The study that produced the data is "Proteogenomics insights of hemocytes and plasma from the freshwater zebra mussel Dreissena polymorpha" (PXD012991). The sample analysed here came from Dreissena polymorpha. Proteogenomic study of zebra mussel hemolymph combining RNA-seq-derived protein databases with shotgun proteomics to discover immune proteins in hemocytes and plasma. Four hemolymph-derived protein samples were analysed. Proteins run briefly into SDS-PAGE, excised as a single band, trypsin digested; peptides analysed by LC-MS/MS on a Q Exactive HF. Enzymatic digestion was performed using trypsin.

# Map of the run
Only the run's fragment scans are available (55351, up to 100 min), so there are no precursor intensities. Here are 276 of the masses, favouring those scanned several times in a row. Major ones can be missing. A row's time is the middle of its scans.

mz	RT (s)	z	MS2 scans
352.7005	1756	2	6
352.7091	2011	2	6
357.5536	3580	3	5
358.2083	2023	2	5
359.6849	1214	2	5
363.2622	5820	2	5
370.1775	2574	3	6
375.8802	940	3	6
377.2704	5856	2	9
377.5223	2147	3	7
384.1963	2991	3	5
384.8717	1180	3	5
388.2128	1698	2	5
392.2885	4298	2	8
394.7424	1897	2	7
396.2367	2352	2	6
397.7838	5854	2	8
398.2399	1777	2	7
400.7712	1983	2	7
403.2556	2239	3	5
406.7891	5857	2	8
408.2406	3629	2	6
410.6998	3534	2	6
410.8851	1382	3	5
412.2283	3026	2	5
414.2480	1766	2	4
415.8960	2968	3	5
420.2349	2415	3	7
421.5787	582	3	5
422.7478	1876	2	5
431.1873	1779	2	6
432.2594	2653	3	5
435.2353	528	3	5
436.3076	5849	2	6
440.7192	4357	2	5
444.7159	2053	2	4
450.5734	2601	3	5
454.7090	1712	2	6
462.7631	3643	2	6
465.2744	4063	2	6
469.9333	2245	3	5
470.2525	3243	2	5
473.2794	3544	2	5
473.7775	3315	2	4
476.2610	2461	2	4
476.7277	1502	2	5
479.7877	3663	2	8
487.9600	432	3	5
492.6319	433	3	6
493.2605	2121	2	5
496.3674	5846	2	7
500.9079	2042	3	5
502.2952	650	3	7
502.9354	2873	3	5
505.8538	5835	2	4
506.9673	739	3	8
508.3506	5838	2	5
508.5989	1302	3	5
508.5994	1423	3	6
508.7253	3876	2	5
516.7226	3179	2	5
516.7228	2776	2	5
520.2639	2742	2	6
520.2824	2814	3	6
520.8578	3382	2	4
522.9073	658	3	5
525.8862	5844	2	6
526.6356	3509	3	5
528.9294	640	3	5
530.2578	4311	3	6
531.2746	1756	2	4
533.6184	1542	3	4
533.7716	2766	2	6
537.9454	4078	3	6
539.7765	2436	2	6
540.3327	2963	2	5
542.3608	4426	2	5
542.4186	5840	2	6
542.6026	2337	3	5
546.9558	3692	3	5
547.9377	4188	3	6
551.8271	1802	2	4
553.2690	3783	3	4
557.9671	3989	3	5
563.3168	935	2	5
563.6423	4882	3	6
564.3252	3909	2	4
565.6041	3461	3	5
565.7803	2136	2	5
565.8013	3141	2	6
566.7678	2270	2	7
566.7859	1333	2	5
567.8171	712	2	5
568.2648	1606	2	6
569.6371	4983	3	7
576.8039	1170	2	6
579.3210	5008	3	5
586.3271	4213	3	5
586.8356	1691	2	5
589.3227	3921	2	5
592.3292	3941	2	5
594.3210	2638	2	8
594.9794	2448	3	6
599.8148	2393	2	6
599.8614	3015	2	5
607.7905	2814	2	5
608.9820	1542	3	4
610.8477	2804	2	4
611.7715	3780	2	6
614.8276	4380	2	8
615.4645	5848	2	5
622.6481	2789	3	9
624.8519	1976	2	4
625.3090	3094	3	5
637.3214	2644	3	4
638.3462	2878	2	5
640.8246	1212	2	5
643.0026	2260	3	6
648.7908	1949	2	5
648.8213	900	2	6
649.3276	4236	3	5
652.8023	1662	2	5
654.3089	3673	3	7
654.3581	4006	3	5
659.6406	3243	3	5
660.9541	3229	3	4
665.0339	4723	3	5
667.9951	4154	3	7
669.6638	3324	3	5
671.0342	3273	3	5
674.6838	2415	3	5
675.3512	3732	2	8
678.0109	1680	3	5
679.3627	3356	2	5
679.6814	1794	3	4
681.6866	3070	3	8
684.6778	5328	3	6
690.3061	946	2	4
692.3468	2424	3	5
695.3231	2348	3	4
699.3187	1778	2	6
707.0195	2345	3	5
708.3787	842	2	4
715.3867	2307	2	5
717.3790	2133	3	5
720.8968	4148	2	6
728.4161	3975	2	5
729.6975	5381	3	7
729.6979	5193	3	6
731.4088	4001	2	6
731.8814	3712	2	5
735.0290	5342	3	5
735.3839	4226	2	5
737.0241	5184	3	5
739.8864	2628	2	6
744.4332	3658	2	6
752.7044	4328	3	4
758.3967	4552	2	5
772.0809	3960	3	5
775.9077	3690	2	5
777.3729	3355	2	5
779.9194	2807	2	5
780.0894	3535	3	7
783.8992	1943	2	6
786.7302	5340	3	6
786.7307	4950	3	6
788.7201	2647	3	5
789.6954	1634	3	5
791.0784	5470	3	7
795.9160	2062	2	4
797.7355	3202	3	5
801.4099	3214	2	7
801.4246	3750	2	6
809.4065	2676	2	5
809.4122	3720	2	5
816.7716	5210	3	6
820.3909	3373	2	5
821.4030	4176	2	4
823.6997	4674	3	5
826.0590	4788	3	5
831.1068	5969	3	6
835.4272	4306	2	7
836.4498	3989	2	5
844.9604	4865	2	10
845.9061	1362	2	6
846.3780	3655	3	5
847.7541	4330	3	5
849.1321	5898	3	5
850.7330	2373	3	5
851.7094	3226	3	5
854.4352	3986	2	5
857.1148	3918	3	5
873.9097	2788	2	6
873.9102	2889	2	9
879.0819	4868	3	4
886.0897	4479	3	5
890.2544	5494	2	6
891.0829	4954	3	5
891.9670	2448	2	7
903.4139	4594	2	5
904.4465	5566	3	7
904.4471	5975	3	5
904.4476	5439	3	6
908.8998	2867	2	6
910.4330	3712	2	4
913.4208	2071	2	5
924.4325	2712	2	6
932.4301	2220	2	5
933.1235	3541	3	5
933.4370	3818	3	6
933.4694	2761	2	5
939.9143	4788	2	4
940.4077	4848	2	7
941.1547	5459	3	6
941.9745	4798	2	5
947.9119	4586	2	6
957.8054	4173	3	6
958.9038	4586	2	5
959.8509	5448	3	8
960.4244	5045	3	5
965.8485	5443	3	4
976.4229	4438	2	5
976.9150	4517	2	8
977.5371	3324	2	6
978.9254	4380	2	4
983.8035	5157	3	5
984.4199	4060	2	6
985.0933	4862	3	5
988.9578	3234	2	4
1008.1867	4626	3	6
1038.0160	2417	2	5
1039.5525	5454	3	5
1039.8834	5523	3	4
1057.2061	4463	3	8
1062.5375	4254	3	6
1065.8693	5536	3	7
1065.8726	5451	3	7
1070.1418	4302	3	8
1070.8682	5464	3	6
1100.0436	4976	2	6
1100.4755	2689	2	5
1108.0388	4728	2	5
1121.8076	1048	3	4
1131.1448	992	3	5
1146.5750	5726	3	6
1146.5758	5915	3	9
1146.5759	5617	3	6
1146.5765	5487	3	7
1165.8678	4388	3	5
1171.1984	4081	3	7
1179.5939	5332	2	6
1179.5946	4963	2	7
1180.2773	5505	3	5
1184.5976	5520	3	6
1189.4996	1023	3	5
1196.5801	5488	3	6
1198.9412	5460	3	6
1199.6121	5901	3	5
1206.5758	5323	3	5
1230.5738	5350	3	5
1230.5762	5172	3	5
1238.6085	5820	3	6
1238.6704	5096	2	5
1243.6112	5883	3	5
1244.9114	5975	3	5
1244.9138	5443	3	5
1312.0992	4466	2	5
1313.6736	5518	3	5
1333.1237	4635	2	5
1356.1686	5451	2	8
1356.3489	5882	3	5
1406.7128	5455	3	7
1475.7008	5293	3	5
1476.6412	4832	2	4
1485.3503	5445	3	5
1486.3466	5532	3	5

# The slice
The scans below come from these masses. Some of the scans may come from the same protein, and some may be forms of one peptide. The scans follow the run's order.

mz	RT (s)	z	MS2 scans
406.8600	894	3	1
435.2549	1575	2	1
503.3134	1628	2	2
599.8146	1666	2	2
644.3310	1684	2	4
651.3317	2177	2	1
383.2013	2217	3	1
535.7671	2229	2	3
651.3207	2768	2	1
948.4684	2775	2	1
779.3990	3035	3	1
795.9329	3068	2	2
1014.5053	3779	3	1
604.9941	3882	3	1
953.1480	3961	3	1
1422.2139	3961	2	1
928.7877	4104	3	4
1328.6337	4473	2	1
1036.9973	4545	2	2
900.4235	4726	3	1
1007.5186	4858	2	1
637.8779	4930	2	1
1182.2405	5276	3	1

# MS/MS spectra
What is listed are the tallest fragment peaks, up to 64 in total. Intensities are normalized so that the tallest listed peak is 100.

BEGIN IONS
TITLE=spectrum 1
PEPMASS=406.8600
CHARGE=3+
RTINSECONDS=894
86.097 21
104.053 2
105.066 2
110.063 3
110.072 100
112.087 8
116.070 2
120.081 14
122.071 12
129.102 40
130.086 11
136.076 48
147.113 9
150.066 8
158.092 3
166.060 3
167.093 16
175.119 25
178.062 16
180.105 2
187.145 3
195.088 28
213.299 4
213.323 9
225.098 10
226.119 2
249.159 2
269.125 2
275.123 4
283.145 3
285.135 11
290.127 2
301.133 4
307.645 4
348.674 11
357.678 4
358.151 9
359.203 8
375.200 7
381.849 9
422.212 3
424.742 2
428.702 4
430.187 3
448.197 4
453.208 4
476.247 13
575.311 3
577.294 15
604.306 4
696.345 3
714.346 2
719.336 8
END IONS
Candidate peptides: {"GHYFHTTAER": "99%"}
From: Actin (DPMN_089264, A0A9D4KXX3)
Fragment matches: 110.072 Imm-H; 112.087 Imm-R-NH3; 120.081 Imm-F; 136.076 Imm-Y; 158.092 y1-NH3+; 167.093 a2+; 175.119 y1+; 195.088 b2+; 285.135 int FH; 348.674 y6-H2O++; 357.678 y6++; 358.151 b3+; 375.200 y3+; 422.212 y7-H2O++; 448.197 int HYF; 476.247 y4+; 577.294 y5+; 696.345 y6-H2O+; 714.346 y6+

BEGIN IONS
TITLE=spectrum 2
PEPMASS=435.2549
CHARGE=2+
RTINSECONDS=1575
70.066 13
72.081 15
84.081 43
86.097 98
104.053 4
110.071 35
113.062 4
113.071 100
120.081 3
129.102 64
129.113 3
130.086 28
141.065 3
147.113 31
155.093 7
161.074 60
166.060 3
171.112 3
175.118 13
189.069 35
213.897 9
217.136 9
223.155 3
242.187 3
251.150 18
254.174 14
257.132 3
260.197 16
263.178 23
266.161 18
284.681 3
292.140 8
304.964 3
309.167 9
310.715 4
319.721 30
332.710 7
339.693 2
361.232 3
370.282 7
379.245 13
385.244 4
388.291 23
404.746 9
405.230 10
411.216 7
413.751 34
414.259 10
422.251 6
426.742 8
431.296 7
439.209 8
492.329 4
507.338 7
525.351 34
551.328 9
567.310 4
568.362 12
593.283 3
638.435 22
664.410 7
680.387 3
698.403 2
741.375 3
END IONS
Candidate peptides: no confident match

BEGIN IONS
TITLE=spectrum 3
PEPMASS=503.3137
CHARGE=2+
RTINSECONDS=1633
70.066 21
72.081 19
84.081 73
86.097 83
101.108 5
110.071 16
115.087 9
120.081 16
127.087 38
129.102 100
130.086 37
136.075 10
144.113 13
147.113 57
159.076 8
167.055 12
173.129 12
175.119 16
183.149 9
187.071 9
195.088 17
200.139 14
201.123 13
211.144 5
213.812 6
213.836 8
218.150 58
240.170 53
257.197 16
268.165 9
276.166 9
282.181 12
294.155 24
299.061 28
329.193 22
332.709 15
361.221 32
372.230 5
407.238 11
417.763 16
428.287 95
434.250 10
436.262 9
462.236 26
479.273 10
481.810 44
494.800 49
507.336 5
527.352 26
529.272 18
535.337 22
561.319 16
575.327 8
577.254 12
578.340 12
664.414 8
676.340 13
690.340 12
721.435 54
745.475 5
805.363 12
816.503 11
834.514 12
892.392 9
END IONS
Candidate peptides: {"K(+43.01)LGHVPIAK": "80%", "(+43.01)-KLGHVPIAK": "10%"}
The fragments leave the site open.
From: phosphoenolpyruvate carboxykinase (GTP) (DPMN_174514, A0A9D4E6I1)
Fragment matches (best match): 70.066 Imm-P; 72.081 Imm-V; 84.081 Imm-K-NH3; 86.097 Imm-L/I; 101.108 Imm-K; 110.071 Imm-H; 129.102 y1-H2O+; 130.086 y1-NH3+; 144.113 a1+; 147.113 y1+; 183.149 int PI-CO; 195.088 int GH; 200.139 y2-H2O+; 201.123 y2-NH3+; 211.144 int PI; 218.150 y2+; 257.197 a2+; 268.165 b2-NH3+; 282.181 int PIA; 294.155 int GHV; 329.193 b6-H2O++; 332.709 y6++; 361.221 y7++; 407.238 int LGHV; 417.763 y8++; 428.287 y4+; 479.273 b4+; 494.800 p-NH3++; 527.352 y5+; 561.319 b5-NH3+; 578.340 b5+; 664.414 y6+; 721.435 y7+; 834.514 y8+

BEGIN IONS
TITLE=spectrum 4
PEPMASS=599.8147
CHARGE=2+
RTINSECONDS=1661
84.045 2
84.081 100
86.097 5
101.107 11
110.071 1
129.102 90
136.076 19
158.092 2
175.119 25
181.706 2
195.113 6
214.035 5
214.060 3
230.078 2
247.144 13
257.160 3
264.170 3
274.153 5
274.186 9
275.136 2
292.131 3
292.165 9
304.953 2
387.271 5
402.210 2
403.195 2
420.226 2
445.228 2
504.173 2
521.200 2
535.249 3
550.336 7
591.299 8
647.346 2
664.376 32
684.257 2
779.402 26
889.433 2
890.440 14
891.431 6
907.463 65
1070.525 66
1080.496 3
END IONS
Candidate peptides: {"KYQDNYIVR": "99%"}
From: phosphoenolpyruvate carboxykinase (GTP) (DPMN_174514, A0A9D4E6I1)
Fragment matches: 84.045 Imm-Q-NH3; 84.081 Imm-K-NH3; 86.097 Imm-L/I; 101.107 a1+; 136.076 Imm-Y; 158.092 y1-NH3+; 175.119 y1+; 230.078 int DN; 257.160 y2-NH3+; 264.170 a2+; 274.153 b2-H2O+; 274.186 y2+; 275.136 b2-NH3+; 292.131 int YQ; 292.165 b2+; 387.271 y3+; 402.210 b3-H2O+; 403.195 b3-NH3+; 420.226 b3+; 445.228 y7-H2O++; 521.200 int YQDN; 535.249 b4+; 550.336 y4+; 591.299 p-NH3++; 647.346 y5-NH3+; 664.376 y5+; 779.402 y6+; 890.440 y7-NH3+; 907.463 y7+; 1070.525 y8+

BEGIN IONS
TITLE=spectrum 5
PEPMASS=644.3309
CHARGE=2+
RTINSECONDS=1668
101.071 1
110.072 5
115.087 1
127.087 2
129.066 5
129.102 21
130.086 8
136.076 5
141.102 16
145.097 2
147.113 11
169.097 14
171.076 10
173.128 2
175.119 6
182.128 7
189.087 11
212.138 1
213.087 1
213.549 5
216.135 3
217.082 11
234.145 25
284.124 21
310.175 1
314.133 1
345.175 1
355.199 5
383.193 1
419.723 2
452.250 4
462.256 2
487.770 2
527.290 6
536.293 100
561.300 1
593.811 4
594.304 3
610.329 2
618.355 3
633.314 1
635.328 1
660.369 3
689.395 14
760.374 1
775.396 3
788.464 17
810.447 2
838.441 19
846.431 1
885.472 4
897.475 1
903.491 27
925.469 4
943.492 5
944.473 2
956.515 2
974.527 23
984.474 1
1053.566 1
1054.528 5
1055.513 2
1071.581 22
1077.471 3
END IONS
Candidate peptides: {"TDPADVARVESK": "99%"}
From: phosphoenolpyruvate carboxykinase (GTP) (DPMN_174514, A0A9D4E6I1)
Fragment matches: 129.102 y1-H2O+; 130.086 y1-NH3+; 141.102 int PA-CO; 147.113 y1+; 169.097 int PA; 189.087 a2+; 213.087 int DP; 216.135 y2-H2O+; 217.082 b2+; 234.145 y2+; 284.124 int DPA; 314.133 b3+; 345.175 y3-H2O+; 383.193 int PADV; 452.250 y8++; 462.256 y4+; 487.770 y9++; 527.290 y10-H2O++; 536.293 y10++; 593.811 y11++; 610.329 int PADVAR; 618.355 y5+; 635.328 p-H2O++; 689.395 y6+; 788.464 y7+; 885.472 y8-H2O+; 897.475 a9+; 903.491 y8+; 925.469 b9+; 956.515 y9-H2O+; 974.527 y9+; 1053.566 y10-H2O+; 1054.528 b10+; 1071.581 y10+

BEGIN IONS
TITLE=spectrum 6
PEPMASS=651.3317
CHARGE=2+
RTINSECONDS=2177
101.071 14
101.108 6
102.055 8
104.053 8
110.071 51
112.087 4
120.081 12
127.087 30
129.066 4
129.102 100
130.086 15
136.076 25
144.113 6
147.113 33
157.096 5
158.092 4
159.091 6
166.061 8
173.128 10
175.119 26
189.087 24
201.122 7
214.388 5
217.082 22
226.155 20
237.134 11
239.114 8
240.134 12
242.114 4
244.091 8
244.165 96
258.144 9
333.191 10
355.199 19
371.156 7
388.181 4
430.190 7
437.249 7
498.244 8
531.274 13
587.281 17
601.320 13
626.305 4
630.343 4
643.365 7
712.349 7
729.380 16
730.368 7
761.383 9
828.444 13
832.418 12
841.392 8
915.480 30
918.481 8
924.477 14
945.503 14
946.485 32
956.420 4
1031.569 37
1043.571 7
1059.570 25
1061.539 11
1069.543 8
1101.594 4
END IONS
Candidate peptides: unassigned

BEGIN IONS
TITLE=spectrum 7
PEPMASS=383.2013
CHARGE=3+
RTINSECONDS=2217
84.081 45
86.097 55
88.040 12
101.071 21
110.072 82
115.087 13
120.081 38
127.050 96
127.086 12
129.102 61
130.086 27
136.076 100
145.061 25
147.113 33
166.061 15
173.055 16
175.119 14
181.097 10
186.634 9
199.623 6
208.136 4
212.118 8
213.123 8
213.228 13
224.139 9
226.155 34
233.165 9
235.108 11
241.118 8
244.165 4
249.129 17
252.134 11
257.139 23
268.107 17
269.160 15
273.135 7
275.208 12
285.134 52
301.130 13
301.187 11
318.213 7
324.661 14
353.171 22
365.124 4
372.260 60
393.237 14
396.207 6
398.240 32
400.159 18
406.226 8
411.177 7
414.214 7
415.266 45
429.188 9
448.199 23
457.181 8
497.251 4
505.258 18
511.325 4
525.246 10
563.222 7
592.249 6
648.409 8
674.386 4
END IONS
Candidate peptides: {"GDFHYLPK(+43.01)K": "90%"}
From: phosphoenolpyruvate carboxykinase (GTP) (DPMN_174514, A0A9D4E6I1)
Fragment matches: 84.081 Imm-K-NH3; 86.097 Imm-L/I; 88.040 Imm-D; 110.072 Imm-H; 120.081 Imm-F; 129.102 y1-H2O+; 130.086 y1-NH3+; 136.076 Imm-Y; 145.061 a2+; 147.113 y1+; 173.055 b2+; 199.623 y3-NH3++; 208.136 y3++; 301.187 y2-NH3+; 318.213 y2+; 398.240 y3-NH3+; 400.159 int DFH; 406.226 y6-NH3++; 414.214 int HYL; 415.266 y3+; 429.188 a4+; 448.199 int FHY; 457.181 b4+; 511.325 y4-NH3+; 563.222 int DFHY; 674.386 y5-NH3+

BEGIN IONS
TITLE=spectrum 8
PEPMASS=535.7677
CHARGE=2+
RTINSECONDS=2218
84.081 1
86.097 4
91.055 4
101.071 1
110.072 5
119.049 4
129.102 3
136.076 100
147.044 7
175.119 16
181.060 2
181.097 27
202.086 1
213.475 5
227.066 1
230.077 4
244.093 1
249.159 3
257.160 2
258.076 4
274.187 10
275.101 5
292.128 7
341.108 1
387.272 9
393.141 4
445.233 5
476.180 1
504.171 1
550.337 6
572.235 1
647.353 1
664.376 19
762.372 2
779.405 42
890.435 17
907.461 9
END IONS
Relative to scan 4, this peptide measures about 128.09 Da lighter. Shared peaks include that scan's y1+, y2+, y3+, y4+, y5+, y6+ and y7+. Moved by the same mass: that scan's b3+ to 292.128 (b2+ here).
Candidate peptides: {"YQDNYIVR": "99%"}
From: phosphoenolpyruvate carboxykinase (GTP) (DPMN_174514, A0A9D4E6I1)
Fragment matches: 86.097 Imm-L/I; 101.071 Imm-Q; 136.076 Imm-Y; 175.119 y1+; 230.077 int DN; 244.093 int QD; 257.160 y2-NH3+; 274.187 y2+; 275.101 b2-NH3+; 292.128 b2+; 387.272 y3+; 393.141 int DNY; 445.233 y7-H2O++; 504.171 b4-NH3+; 550.337 y4+; 647.353 y5-NH3+; 664.376 y5+; 762.372 y6-NH3+; 779.405 y6+; 890.435 y7-NH3+; 907.461 y7+

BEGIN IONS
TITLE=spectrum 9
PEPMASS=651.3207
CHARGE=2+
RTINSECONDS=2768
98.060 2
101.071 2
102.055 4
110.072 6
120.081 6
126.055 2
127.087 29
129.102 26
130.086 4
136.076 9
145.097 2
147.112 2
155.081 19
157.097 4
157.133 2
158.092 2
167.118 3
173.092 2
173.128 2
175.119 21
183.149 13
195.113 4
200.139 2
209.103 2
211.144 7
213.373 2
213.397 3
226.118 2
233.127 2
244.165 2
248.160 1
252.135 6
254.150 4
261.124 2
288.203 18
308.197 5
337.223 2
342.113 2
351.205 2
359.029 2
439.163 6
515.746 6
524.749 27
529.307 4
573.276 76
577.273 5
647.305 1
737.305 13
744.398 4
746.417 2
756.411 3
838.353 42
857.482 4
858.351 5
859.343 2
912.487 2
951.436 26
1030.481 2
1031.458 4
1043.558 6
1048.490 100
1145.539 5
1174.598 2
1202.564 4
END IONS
Candidate peptides: {"VGPPLTC(+57.02)C(+57.02)EIR": "99%"}
From: long-chain-fatty-acid--CoA ligase (DPMN_141813, A0A9D4GAP9)
Fragment matches: 102.055 Imm-E; 127.087 int GP-CO; 129.102 a2+; 155.081 int GP; 157.097 b2+; 158.092 y1-NH3+; 167.118 int PP-CO; 175.119 y1+; 183.149 int PL-CO; 195.113 int PP; 211.144 int PL; 252.135 int GPP; 254.150 b3+; 288.203 y2+; 308.197 int PPL; 351.205 b4+; 515.746 y8-H2O++; 524.749 y8++; 573.276 y9++; 577.273 y4+; 737.305 y5+; 838.353 y6+; 951.436 y7+; 1030.481 y8-H2O+; 1031.458 y8-NH3+; 1048.490 y8+; 1145.539 y9+; 1202.564 y10+
Further peaks fit a co-eluting peptide: KMWLSPNGTLR, 2+, precursor 651.85. Ions: 744.398 y7+; 857.482 y8+; 1043.558 y9+; 1174.598 y10+

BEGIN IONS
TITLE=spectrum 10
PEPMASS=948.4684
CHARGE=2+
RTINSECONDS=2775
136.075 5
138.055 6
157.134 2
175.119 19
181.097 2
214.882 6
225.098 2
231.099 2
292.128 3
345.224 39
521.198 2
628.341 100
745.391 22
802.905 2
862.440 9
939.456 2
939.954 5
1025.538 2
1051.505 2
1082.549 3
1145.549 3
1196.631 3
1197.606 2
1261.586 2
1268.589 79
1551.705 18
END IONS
Candidate peptides: {"YQDNYIVRTDPADVAR": "90%"}
From: phosphoenolpyruvate carboxykinase (GTP) (DPMN_174514, A0A9D4E6I1)
Fragment matches: 136.075 Imm-Y; 175.119 y1+; 292.128 b2+; 345.224 y3+; 521.198 b4+; 628.341 y6+; 745.391 y13++; 802.905 y14++; 939.456 p-H2O++; 939.954 p-NH3++; 1082.549 y10-NH3+; 1268.589 b10+; 1551.705 b13+

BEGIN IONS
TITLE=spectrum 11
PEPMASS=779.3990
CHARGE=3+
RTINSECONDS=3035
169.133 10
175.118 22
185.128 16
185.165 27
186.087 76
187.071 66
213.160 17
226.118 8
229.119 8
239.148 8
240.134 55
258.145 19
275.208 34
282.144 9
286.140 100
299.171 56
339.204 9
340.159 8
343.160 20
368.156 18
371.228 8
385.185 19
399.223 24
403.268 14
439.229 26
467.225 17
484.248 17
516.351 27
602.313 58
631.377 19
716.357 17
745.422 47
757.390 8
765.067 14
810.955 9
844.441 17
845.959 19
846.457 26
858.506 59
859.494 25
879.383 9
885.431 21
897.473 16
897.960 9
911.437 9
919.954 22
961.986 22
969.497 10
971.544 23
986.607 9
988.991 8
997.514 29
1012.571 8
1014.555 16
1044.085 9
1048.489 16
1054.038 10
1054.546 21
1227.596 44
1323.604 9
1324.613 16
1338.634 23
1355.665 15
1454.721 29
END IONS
Candidate peptides: {"GEVLVGGGNVVQGYYKNPEQTK": "90%"}
From: long-chain-fatty-acid--CoA ligase (DPMN_141813, A0A9D4GAP9)
Fragment matches: 187.071 b2+; 258.145 a3+; 286.140 b3+; 371.228 a4+; 399.223 b4+; 602.313 y5+; 716.357 y6+; 844.441 y7+; 911.437 y17-NH3++; 919.954 y17++; 969.497 y18++; 1227.596 y10+; 1338.634 y11-NH3+; 1355.665 y11+; 1454.721 y12+

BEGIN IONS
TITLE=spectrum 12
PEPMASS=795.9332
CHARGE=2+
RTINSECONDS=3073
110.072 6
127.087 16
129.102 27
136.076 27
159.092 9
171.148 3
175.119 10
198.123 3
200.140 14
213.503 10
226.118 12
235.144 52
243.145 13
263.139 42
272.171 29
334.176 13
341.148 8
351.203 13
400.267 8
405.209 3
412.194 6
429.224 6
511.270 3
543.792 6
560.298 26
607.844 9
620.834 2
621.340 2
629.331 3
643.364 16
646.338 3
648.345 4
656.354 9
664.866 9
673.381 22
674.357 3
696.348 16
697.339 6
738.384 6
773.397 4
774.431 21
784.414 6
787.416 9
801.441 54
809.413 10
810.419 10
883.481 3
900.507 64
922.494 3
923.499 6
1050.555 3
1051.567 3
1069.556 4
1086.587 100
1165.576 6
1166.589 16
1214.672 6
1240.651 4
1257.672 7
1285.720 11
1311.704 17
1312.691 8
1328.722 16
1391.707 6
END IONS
Candidate peptides: {"YVAK(+43.01)WVQIC(+57.02)KPR": "90%"}
From: phosphoenolpyruvate carboxykinase (GTP) (DPMN_174514, A0A9D4E6I1)
Fragment matches: 136.076 Imm-Y; 159.092 Imm-W; 175.119 y1+; 235.144 a2+; 243.145 int AK(+43.01); 263.139 b2+; 272.171 y2+; 334.176 b3+; 400.267 y3+; 429.224 int AK(+43.01)W; 543.792 y8++; 560.298 y4+; 620.834 y9-NH3++; 621.340 y9-NH3++ iso1; 656.354 y5-NH3+; 664.866 y10++; 673.381 y5+; 773.397 b6-NH3+; 784.414 y6-NH3+; 787.416 p-NH3++; 801.441 y6+; 883.481 y7-NH3+; 900.507 y7+; 1069.556 y8-NH3+; 1086.587 y8+; 1240.651 y9-NH3+; 1311.704 y10-NH3+; 1328.722 y10+

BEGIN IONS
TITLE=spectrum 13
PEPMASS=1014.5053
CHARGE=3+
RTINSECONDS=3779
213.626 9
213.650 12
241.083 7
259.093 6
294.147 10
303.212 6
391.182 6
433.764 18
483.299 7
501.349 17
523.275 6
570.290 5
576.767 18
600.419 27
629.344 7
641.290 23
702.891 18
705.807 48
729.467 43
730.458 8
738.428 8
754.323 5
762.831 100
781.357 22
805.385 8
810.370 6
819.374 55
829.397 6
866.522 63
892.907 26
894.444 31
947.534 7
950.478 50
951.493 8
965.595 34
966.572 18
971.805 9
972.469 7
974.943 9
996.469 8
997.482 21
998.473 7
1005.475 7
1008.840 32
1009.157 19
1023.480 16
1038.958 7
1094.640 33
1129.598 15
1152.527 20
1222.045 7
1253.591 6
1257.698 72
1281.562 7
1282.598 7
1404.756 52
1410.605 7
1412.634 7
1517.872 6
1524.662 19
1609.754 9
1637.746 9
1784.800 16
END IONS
Candidate peptides: {"TRHQEEIEEEENLFYEVHEVVVRK": "99%"}
From: phosphoenolpyruvate carboxykinase (GTP) (DPMN_174514, A0A9D4E6I1)
Fragment matches: 241.083 int EE-H2O; 259.093 int EE; 303.212 y2+; 391.182 b6++; 433.764 y7++; 483.299 y8++; 501.349 y4+; 523.275 b4+; 576.767 b9++; 600.419 y5+; 629.344 y10++; 641.290 b10++; 702.891 y11++; 705.807 b11++; 729.467 y6+; 754.323 b12-NH3++; 762.831 b12++; 781.357 b6+; 810.370 b13-H2O++; 819.374 b13++; 866.522 y7+; 892.907 b14++; 894.444 b7+; 965.595 y8+; 1005.475 b8-H2O+; 1008.840 p-NH3+++; 1023.480 b8+; 1038.958 b16++; 1094.640 y9+; 1152.527 b9+; 1257.698 y10+; 1281.562 b10+; 1404.756 y11+; 1410.605 b11+; 1517.872 y12+; 1524.662 b12+; 1609.754 a13+; 1637.746 b13+; 1784.800 b14+

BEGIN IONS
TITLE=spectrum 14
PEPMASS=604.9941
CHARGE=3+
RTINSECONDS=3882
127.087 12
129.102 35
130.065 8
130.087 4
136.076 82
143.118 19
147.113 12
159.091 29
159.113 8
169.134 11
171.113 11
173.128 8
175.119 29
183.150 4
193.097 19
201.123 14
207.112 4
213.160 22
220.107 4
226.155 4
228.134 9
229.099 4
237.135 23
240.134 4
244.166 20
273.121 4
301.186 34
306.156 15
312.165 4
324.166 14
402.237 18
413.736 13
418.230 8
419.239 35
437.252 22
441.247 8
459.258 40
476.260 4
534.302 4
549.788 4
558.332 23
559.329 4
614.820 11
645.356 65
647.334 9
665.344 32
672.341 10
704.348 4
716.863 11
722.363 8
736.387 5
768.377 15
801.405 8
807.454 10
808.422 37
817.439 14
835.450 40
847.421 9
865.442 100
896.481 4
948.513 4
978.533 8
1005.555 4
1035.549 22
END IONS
Candidate peptides: {"VHSLPMLGLGYSVGTGPK": "99%"}
From: Carboxypeptidase Q (DPMN_095497, A0A9D4R4J0)
Fragment matches: 129.102 y1-H2O+; 130.087 y1-NH3+; 136.076 Imm-Y; 143.118 int LG-CO; 147.113 y1+; 171.113 int LG; 173.128 int SL-CO; 201.123 int SL; 226.155 y2-H2O+; 228.134 int GLG; 229.099 int PM; 237.135 b2+; 244.166 y2+; 301.186 y3+; 306.156 b3-H2O+; 324.166 b3+; 402.237 y4+; 418.230 b8++; 419.239 b4-H2O+; 437.252 b4+; 441.247 y5-H2O+; 459.258 y5+; 534.302 b5+; 645.356 y7+; 647.334 b6-H2O+; 665.344 b6+; 807.454 a8+; 808.422 y8+; 817.439 b8-H2O+; 835.450 b8+; 865.442 y9+; 978.533 y10+; 1005.555 b10+; 1035.549 y11+

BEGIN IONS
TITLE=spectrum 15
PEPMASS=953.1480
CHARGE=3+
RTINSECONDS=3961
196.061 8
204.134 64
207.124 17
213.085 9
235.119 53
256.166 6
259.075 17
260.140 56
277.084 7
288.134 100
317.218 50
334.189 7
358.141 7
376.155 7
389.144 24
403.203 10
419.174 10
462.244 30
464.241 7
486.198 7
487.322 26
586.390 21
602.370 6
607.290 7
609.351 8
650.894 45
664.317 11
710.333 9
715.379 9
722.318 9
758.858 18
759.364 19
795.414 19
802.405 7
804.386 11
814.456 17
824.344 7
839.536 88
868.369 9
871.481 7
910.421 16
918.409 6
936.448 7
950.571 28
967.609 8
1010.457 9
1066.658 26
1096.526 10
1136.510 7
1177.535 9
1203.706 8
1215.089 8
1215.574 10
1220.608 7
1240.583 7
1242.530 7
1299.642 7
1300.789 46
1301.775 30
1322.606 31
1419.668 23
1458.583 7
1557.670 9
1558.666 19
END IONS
Candidate peptides: {"TWMC(+57.02)TE(+14.02)QKYDTVPHVQPGVVGILGK": "45%", "TWMC(+57.02)TEQK(+14.02)YDTVPHVQPGVVGILGK": "25%", "TWMC(+57.02)TEQKYD(+14.02)TVPHVQPGVVGILGK": "15%", "something unlisted": "15%"}
The fragments leave the site open.
From: phosphoenolpyruvate carboxykinase (GTP) (DPMN_174514, A0A9D4E6I1)
Fragment matches (best match): 204.134 y2+; 207.124 int PH-CO; 235.119 int PH; 256.166 int GVV; 260.140 a2+; 288.134 b2+; 317.218 y3+; 334.189 int VPH; 419.174 b3+; 462.244 int PHVQ; 487.322 y5+; 586.390 y6+; 602.370 y12++; 650.894 y13++; 839.536 y9+; 950.571 y10-NH3+; 967.609 y10+; 1066.658 y11+; 1136.510 b19++; 1177.535 b20-NH3++; 1203.706 y12+; 1242.530 b9+; 1300.789 y13+; 1458.583 b11+; 1557.670 b12+

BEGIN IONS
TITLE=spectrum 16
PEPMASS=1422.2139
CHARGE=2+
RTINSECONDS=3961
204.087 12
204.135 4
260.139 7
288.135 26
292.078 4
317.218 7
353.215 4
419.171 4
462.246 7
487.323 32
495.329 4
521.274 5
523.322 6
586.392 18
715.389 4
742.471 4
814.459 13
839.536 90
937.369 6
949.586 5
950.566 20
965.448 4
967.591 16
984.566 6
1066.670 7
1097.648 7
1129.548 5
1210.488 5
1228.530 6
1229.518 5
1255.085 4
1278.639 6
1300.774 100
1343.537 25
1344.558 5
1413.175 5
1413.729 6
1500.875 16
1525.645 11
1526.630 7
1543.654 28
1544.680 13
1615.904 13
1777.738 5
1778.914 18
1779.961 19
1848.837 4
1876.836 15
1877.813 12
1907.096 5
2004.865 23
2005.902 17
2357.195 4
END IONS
Candidate peptides: {"TWMC(+57.02)TEQKYDTVPHVQPGVVGILGK": "99%"}
From: phosphoenolpyruvate carboxykinase (GTP) (DPMN_174514, A0A9D4E6I1)
Fragment matches: 204.135 y2+; 260.139 a2+; 288.135 b2+; 292.078 int MC(+57.02); 317.218 y3+; 353.215 int PGVV; 419.171 b3+; 462.246 int PHVQ; 487.323 y5+; 523.322 int PGVVGI; 586.392 y6+; 742.471 y8+; 839.536 y9+; 937.369 b7+; 950.566 y10-NH3+; 967.591 y10+; 1066.670 y11+; 1210.488 b9-H2O+; 1228.530 b9+; 1255.085 b22-H2O++; 1278.639 y23++; 1300.774 y13+; 1343.537 b10+; 1413.729 p-NH3++; 1500.875 y15+; 1525.645 b12-H2O+; 1526.630 b12-NH3+; 1543.654 b12+; 1615.904 y16+; 1777.738 b14+; 1848.837 a15+; 1876.836 b15+; 1907.096 y18+; 2004.865 b16+

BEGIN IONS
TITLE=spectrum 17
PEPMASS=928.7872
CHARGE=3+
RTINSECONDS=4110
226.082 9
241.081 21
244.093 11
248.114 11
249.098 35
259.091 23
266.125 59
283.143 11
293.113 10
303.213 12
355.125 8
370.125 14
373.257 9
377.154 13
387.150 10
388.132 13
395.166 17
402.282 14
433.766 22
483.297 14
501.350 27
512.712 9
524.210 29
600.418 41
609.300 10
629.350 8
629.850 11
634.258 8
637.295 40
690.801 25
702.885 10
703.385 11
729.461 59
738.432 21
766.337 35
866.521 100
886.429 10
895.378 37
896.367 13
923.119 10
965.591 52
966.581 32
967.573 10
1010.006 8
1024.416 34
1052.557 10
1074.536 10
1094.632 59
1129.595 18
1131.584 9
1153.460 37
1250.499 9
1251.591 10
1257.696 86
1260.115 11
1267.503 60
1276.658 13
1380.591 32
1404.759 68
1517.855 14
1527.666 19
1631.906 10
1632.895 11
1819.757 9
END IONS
Compared with scan 13, this peptide measures about 257.15 Da lighter. Recurring here: that scan's y8+, y8++, y9+, y10+, y10++, y11+, y11++ and y12+. Shifted by that mass: scan 13's b4+ to 266.125 (b2+ here), b6+ to 524.210 (b4+ here), b7+ to 637.295 (b5+ here), b8+ to 766.337 (b6+ here), b9+ to 895.378 (b7+ here).
Candidate peptides: {"HQEEIEEEENLFYEVHEVVVRK": "99%"}
From: phosphoenolpyruvate carboxykinase (GTP) (DPMN_174514, A0A9D4E6I1)
Fragment matches: 226.082 int EN-H2O; 241.081 int EE-H2O; 244.093 int EN; 248.114 b2-H2O+; 249.098 b2-NH3+; 259.091 int EE; 266.125 b2+; 293.113 int YE; 303.213 y2+; 370.125 int EEE-H2O; 377.154 b3-H2O+; 387.150 int QEE; 388.132 int EEE; 395.166 b3+; 402.282 y3+; 433.766 y7++; 483.297 y8++; 501.350 y4+; 512.712 b8++; 524.210 b4+; 600.418 y5+; 609.300 a5+; 629.350 y10++; 629.850 y10++ iso1; 634.258 b10++; 637.295 b5+; 690.801 b11++; 702.885 y11++; 703.385 y11++ iso1; 729.461 y6+; 766.337 b6+; 866.521 y7+; 895.378 b7+; 923.119 p-NH3+++; 965.591 y8+; 1010.006 y16++; 1024.416 b8+; 1074.536 y17++; 1094.632 y9+; 1153.460 b9+; 1251.591 y20-NH3++; 1257.696 y10+; 1260.115 y20++; 1267.503 b10+; 1380.591 b11+; 1404.759 y11+; 1517.855 y12+; 1527.666 b12+; 1631.906 y13+; 1819.757 b14+

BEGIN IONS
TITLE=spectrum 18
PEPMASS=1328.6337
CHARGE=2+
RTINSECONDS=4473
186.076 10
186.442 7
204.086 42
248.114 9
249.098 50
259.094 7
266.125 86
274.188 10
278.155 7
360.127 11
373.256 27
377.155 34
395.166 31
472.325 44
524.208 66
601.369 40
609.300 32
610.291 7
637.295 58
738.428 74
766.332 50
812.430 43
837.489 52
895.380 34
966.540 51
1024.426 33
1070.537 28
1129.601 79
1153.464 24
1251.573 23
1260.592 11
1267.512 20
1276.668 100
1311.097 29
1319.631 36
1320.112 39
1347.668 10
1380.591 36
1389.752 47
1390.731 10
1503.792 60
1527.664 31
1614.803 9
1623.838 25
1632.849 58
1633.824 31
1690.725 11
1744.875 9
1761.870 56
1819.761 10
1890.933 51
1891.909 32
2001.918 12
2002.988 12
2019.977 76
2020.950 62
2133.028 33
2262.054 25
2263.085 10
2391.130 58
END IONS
Compared with scan 17, this peptide measures about 128.09 Da lighter. Shared peaks include that scan's b6+, b7+, b8+, b9+, b10+, b11+, b12+ and b14+. Moved by the same mass: that scan's y3+ to 274.188 (y2+ here), y4+ to 373.256 (y3+ here), y5+ to 472.325 (y4+ here), y6+ to 601.369 (y5+ here), y7+ to 738.428 (y6+ here).
Candidate peptides: {"HQEEIEEEENLFYEVHEVVVR": "99%"}
From: phosphoenolpyruvate carboxykinase (GTP) (DPMN_174514, A0A9D4E6I1)
Fragment matches: 248.114 b2-H2O+; 249.098 b2-NH3+; 259.094 int EE; 266.125 b2+; 274.188 y2+; 373.256 y3+; 377.155 b3-H2O+; 395.166 b3+; 472.325 y4+; 524.208 b4+; 601.369 y5+; 609.300 a5+; 637.295 b5+; 738.428 y6+; 766.332 b6+; 837.489 y7+; 895.380 b7+; 966.540 y8+; 1024.426 b8+; 1129.601 y9+; 1153.464 b9+; 1251.573 y20-NH3++; 1267.512 b10+; 1276.668 y10+; 1319.631 p-H2O++; 1320.112 p-NH3++; 1380.591 b11+; 1389.752 y11+; 1503.792 y12+; 1527.664 b12+; 1614.803 y13-H2O+; 1632.849 y13+; 1690.725 b13+; 1744.875 y14-NH3+; 1761.870 y14+; 1819.761 b14+; 1890.933 y15+; 2019.977 y16+; 2133.028 y17+; 2262.054 y18+; 2391.130 y19+

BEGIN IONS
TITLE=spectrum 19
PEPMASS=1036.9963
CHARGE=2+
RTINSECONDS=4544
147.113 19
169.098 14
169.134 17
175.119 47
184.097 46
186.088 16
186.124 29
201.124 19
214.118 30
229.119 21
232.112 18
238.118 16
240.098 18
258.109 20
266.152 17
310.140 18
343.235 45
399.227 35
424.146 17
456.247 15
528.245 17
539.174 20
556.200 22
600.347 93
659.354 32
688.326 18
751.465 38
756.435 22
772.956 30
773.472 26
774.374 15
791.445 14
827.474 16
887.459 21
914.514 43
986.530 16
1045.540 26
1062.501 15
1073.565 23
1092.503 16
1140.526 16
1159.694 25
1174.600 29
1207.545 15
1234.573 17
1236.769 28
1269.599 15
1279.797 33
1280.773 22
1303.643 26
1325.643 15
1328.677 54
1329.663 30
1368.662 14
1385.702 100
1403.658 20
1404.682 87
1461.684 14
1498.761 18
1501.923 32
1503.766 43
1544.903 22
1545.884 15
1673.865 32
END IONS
Candidate peptides: {"QGDGTDIGPWMSAGVPGASLR with an M+1 precursor": "99%"}
From: Carboxypeptidase Q (DPMN_095497, A0A9D4R4J0)
Fragment matches: 175.119 y1+; 186.088 b2+; 556.200 b6-H2O+; 600.347 y6+; 756.435 y8+; 827.474 y9+; 914.514 y10+; 1045.540 y11+; 1328.677 y13+; 1368.662 y14-NH3+; 1385.702 y14+

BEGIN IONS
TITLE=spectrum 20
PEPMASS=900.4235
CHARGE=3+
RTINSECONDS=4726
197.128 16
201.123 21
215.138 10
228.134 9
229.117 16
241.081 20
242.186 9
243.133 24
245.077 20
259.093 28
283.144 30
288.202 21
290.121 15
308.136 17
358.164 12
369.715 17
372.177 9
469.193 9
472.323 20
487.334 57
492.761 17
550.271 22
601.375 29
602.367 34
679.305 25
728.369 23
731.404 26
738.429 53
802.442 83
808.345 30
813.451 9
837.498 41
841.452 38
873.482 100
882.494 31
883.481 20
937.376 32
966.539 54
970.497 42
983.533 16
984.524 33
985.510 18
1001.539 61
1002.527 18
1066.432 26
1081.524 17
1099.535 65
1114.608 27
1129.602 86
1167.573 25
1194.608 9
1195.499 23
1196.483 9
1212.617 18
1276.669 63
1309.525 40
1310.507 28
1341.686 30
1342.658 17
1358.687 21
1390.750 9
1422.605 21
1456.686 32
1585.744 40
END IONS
Candidate peptides: no confident match

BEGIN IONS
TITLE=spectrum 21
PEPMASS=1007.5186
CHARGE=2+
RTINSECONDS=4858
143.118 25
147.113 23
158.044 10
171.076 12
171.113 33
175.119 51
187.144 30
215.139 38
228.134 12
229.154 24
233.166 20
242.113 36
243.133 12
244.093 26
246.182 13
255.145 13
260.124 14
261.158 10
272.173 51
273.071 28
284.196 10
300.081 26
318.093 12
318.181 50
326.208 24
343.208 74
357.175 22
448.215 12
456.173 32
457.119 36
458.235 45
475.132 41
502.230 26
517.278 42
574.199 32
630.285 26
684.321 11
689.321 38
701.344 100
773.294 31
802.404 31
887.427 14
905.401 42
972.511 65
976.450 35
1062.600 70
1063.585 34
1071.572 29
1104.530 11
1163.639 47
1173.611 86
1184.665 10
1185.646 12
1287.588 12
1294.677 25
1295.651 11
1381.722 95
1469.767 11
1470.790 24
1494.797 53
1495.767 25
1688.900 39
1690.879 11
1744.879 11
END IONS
Candidate peptides: {"TPASYISMTPVLSLYASGR": "90%"}
From: Actin (DPMN_089264, A0A9D4KXX3)
Fragment matches: 171.113 a2+; 175.119 y1+; 357.175 b4+; 502.230 b5-H2O+; 1062.600 y10+; 1163.639 y11+; 1294.677 y12+; 1381.722 y13+; 1494.797 y14+; 1744.879 y16+

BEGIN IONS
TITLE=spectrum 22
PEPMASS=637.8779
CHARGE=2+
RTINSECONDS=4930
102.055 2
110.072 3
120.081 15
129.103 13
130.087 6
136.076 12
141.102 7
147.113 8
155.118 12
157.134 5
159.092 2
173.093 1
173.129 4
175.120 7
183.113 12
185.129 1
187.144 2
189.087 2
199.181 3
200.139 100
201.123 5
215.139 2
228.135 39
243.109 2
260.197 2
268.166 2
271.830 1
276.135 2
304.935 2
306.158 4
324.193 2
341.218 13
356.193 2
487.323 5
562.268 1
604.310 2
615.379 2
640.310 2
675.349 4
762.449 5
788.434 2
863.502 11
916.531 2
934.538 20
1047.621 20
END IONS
Candidate peptides: {"NIIATFQNLLK": "99%"}
From: Splicing factor, arginine/serine-rich 15 (DPMN_054160, A0A9D4CMP4)
Fragment matches: 120.081 Imm-F; 129.103 y1-H2O+; 130.087 y1-NH3+; 147.113 y1+; 157.134 int IA-CO; 173.093 int AT; 185.129 int IA; 200.139 a2+; 228.135 b2+; 243.109 int QN; 260.197 y2+; 276.135 int FQ; 324.193 b3-NH3+; 341.218 b3+; 356.193 int QNL; 487.323 y4+; 615.379 y5+; 762.449 y6+; 788.434 b7+; 863.502 y7+; 916.531 y8-H2O+; 934.538 y8+; 1047.621 y9+

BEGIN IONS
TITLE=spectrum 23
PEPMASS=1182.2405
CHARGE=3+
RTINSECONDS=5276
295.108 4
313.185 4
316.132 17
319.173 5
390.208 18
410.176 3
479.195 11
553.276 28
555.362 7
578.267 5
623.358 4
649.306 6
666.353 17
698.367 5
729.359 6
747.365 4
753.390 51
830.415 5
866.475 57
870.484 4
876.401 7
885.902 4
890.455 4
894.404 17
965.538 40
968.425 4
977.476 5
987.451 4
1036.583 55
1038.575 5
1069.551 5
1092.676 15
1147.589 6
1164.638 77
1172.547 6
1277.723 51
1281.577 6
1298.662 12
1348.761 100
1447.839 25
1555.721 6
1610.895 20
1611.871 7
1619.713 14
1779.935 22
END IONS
Candidate peptides: {"EKSMEIMFETFRTPASYISMTPVLSLYASGR with an M+2 precursor": "60%", "something unlisted": "40%"}
From: Actin (DPMN_089264, A0A9D4KXX3), if the peptide is right
Fragment matches: 319.173 y3+; 390.208 y4+; 553.276 y5+; 666.353 y6+; 753.390 y7+; 866.475 y8+; 965.538 y9+

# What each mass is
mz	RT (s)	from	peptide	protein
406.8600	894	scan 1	GHYFHTTAER	Actin (A0A9D4KXX3)
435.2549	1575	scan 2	unknown	-
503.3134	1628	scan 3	K(+43.01)LGHVPIAK (site uncertain)	phosphoenolpyruvate carboxykinase (GTP) (A0A9D4E6I1)
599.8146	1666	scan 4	KYQDNYIVR	phosphoenolpyruvate carboxykinase (GTP) (A0A9D4E6I1)
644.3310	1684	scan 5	TDPADVARVESK	phosphoenolpyruvate carboxykinase (GTP) (A0A9D4E6I1)
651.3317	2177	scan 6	unknown	-
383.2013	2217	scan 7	GDFHYLPK(+43.01)K	phosphoenolpyruvate carboxykinase (GTP) (A0A9D4E6I1)
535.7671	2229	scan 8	YQDNYIVR	phosphoenolpyruvate carboxykinase (GTP) (A0A9D4E6I1)
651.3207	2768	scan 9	VGPPLTC(+57.02)C(+57.02)EIR	long-chain-fatty-acid--CoA ligase (A0A9D4GAP9)
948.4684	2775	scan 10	YQDNYIVRTDPADVAR	phosphoenolpyruvate carboxykinase (GTP) (A0A9D4E6I1)
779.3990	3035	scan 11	GEVLVGGGNVVQGYYKNPEQTK	long-chain-fatty-acid--CoA ligase (A0A9D4GAP9)
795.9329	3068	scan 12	YVAK(+43.01)WVQIC(+57.02)KPR	phosphoenolpyruvate carboxykinase (GTP) (A0A9D4E6I1)
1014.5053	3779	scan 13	TRHQEEIEEEENLFYEVHEVVVRK	phosphoenolpyruvate carboxykinase (GTP) (A0A9D4E6I1)
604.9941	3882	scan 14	VHSLPMLGLGYSVGTGPK	Carboxypeptidase Q (A0A9D4R4J0)
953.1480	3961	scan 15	TWMC(+57.02)TE(+14.02)QKYDTVPHVQPGVVGILGK (site uncertain)	phosphoenolpyruvate carboxykinase (GTP) (A0A9D4E6I1)
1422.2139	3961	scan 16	TWMC(+57.02)TEQKYDTVPHVQPGVVGILGK	phosphoenolpyruvate carboxykinase (GTP) (A0A9D4E6I1)
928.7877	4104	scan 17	HQEEIEEEENLFYEVHEVVVRK	phosphoenolpyruvate carboxykinase (GTP) (A0A9D4E6I1)
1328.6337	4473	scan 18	HQEEIEEEENLFYEVHEVVVR	phosphoenolpyruvate carboxykinase (GTP) (A0A9D4E6I1)
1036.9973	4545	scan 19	QGDGTDIGPWMSAGVPGASLR with an M+1 precursor	Carboxypeptidase Q (A0A9D4R4J0)
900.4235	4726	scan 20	unknown	-
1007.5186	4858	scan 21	TPASYISMTPVLSLYASGR	Actin (A0A9D4KXX3)
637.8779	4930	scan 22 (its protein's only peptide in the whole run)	NIIATFQNLLK	Splicing factor, arginine/serine-rich 15 (A0A9D4CMP4) (rests on one peptide)
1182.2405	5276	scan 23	EKSMEIMFETFRTPASYISMTPVLSLYASGR with an M+2 precursor (uncertain)	Actin (A0A9D4KXX3), if the peptide is right

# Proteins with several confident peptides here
- Scans 1 and 21: 2 peptides of Actin (DPMN_089264, A0A9D4KXX3). These scans cover residues 135-153 and 203-212 of its 381 residues. Scan 23 may belong here too.
- Scans 3, 4, 5, 7, 8, 10, 12, 13, 15, 16, 17 and 18: 11 peptides of phosphoenolpyruvate carboxykinase (GTP) (DPMN_174514, A0A9D4E6I1). These scans cover residues 4-44, 48-59 and 89-134 of its 650 residues.
- Scans 9 and 11: 2 peptides of long-chain-fatty-acid--CoA ligase (DPMN_141813, A0A9D4GAP9). These scans cover residues 488-498 and 517-538 of its 711 residues.
- Scans 14 and 19: 2 peptides of Carboxypeptidase Q (DPMN_095497, A0A9D4R4J0). These scans cover residues 117-134 and 393-413 of its 473 residues.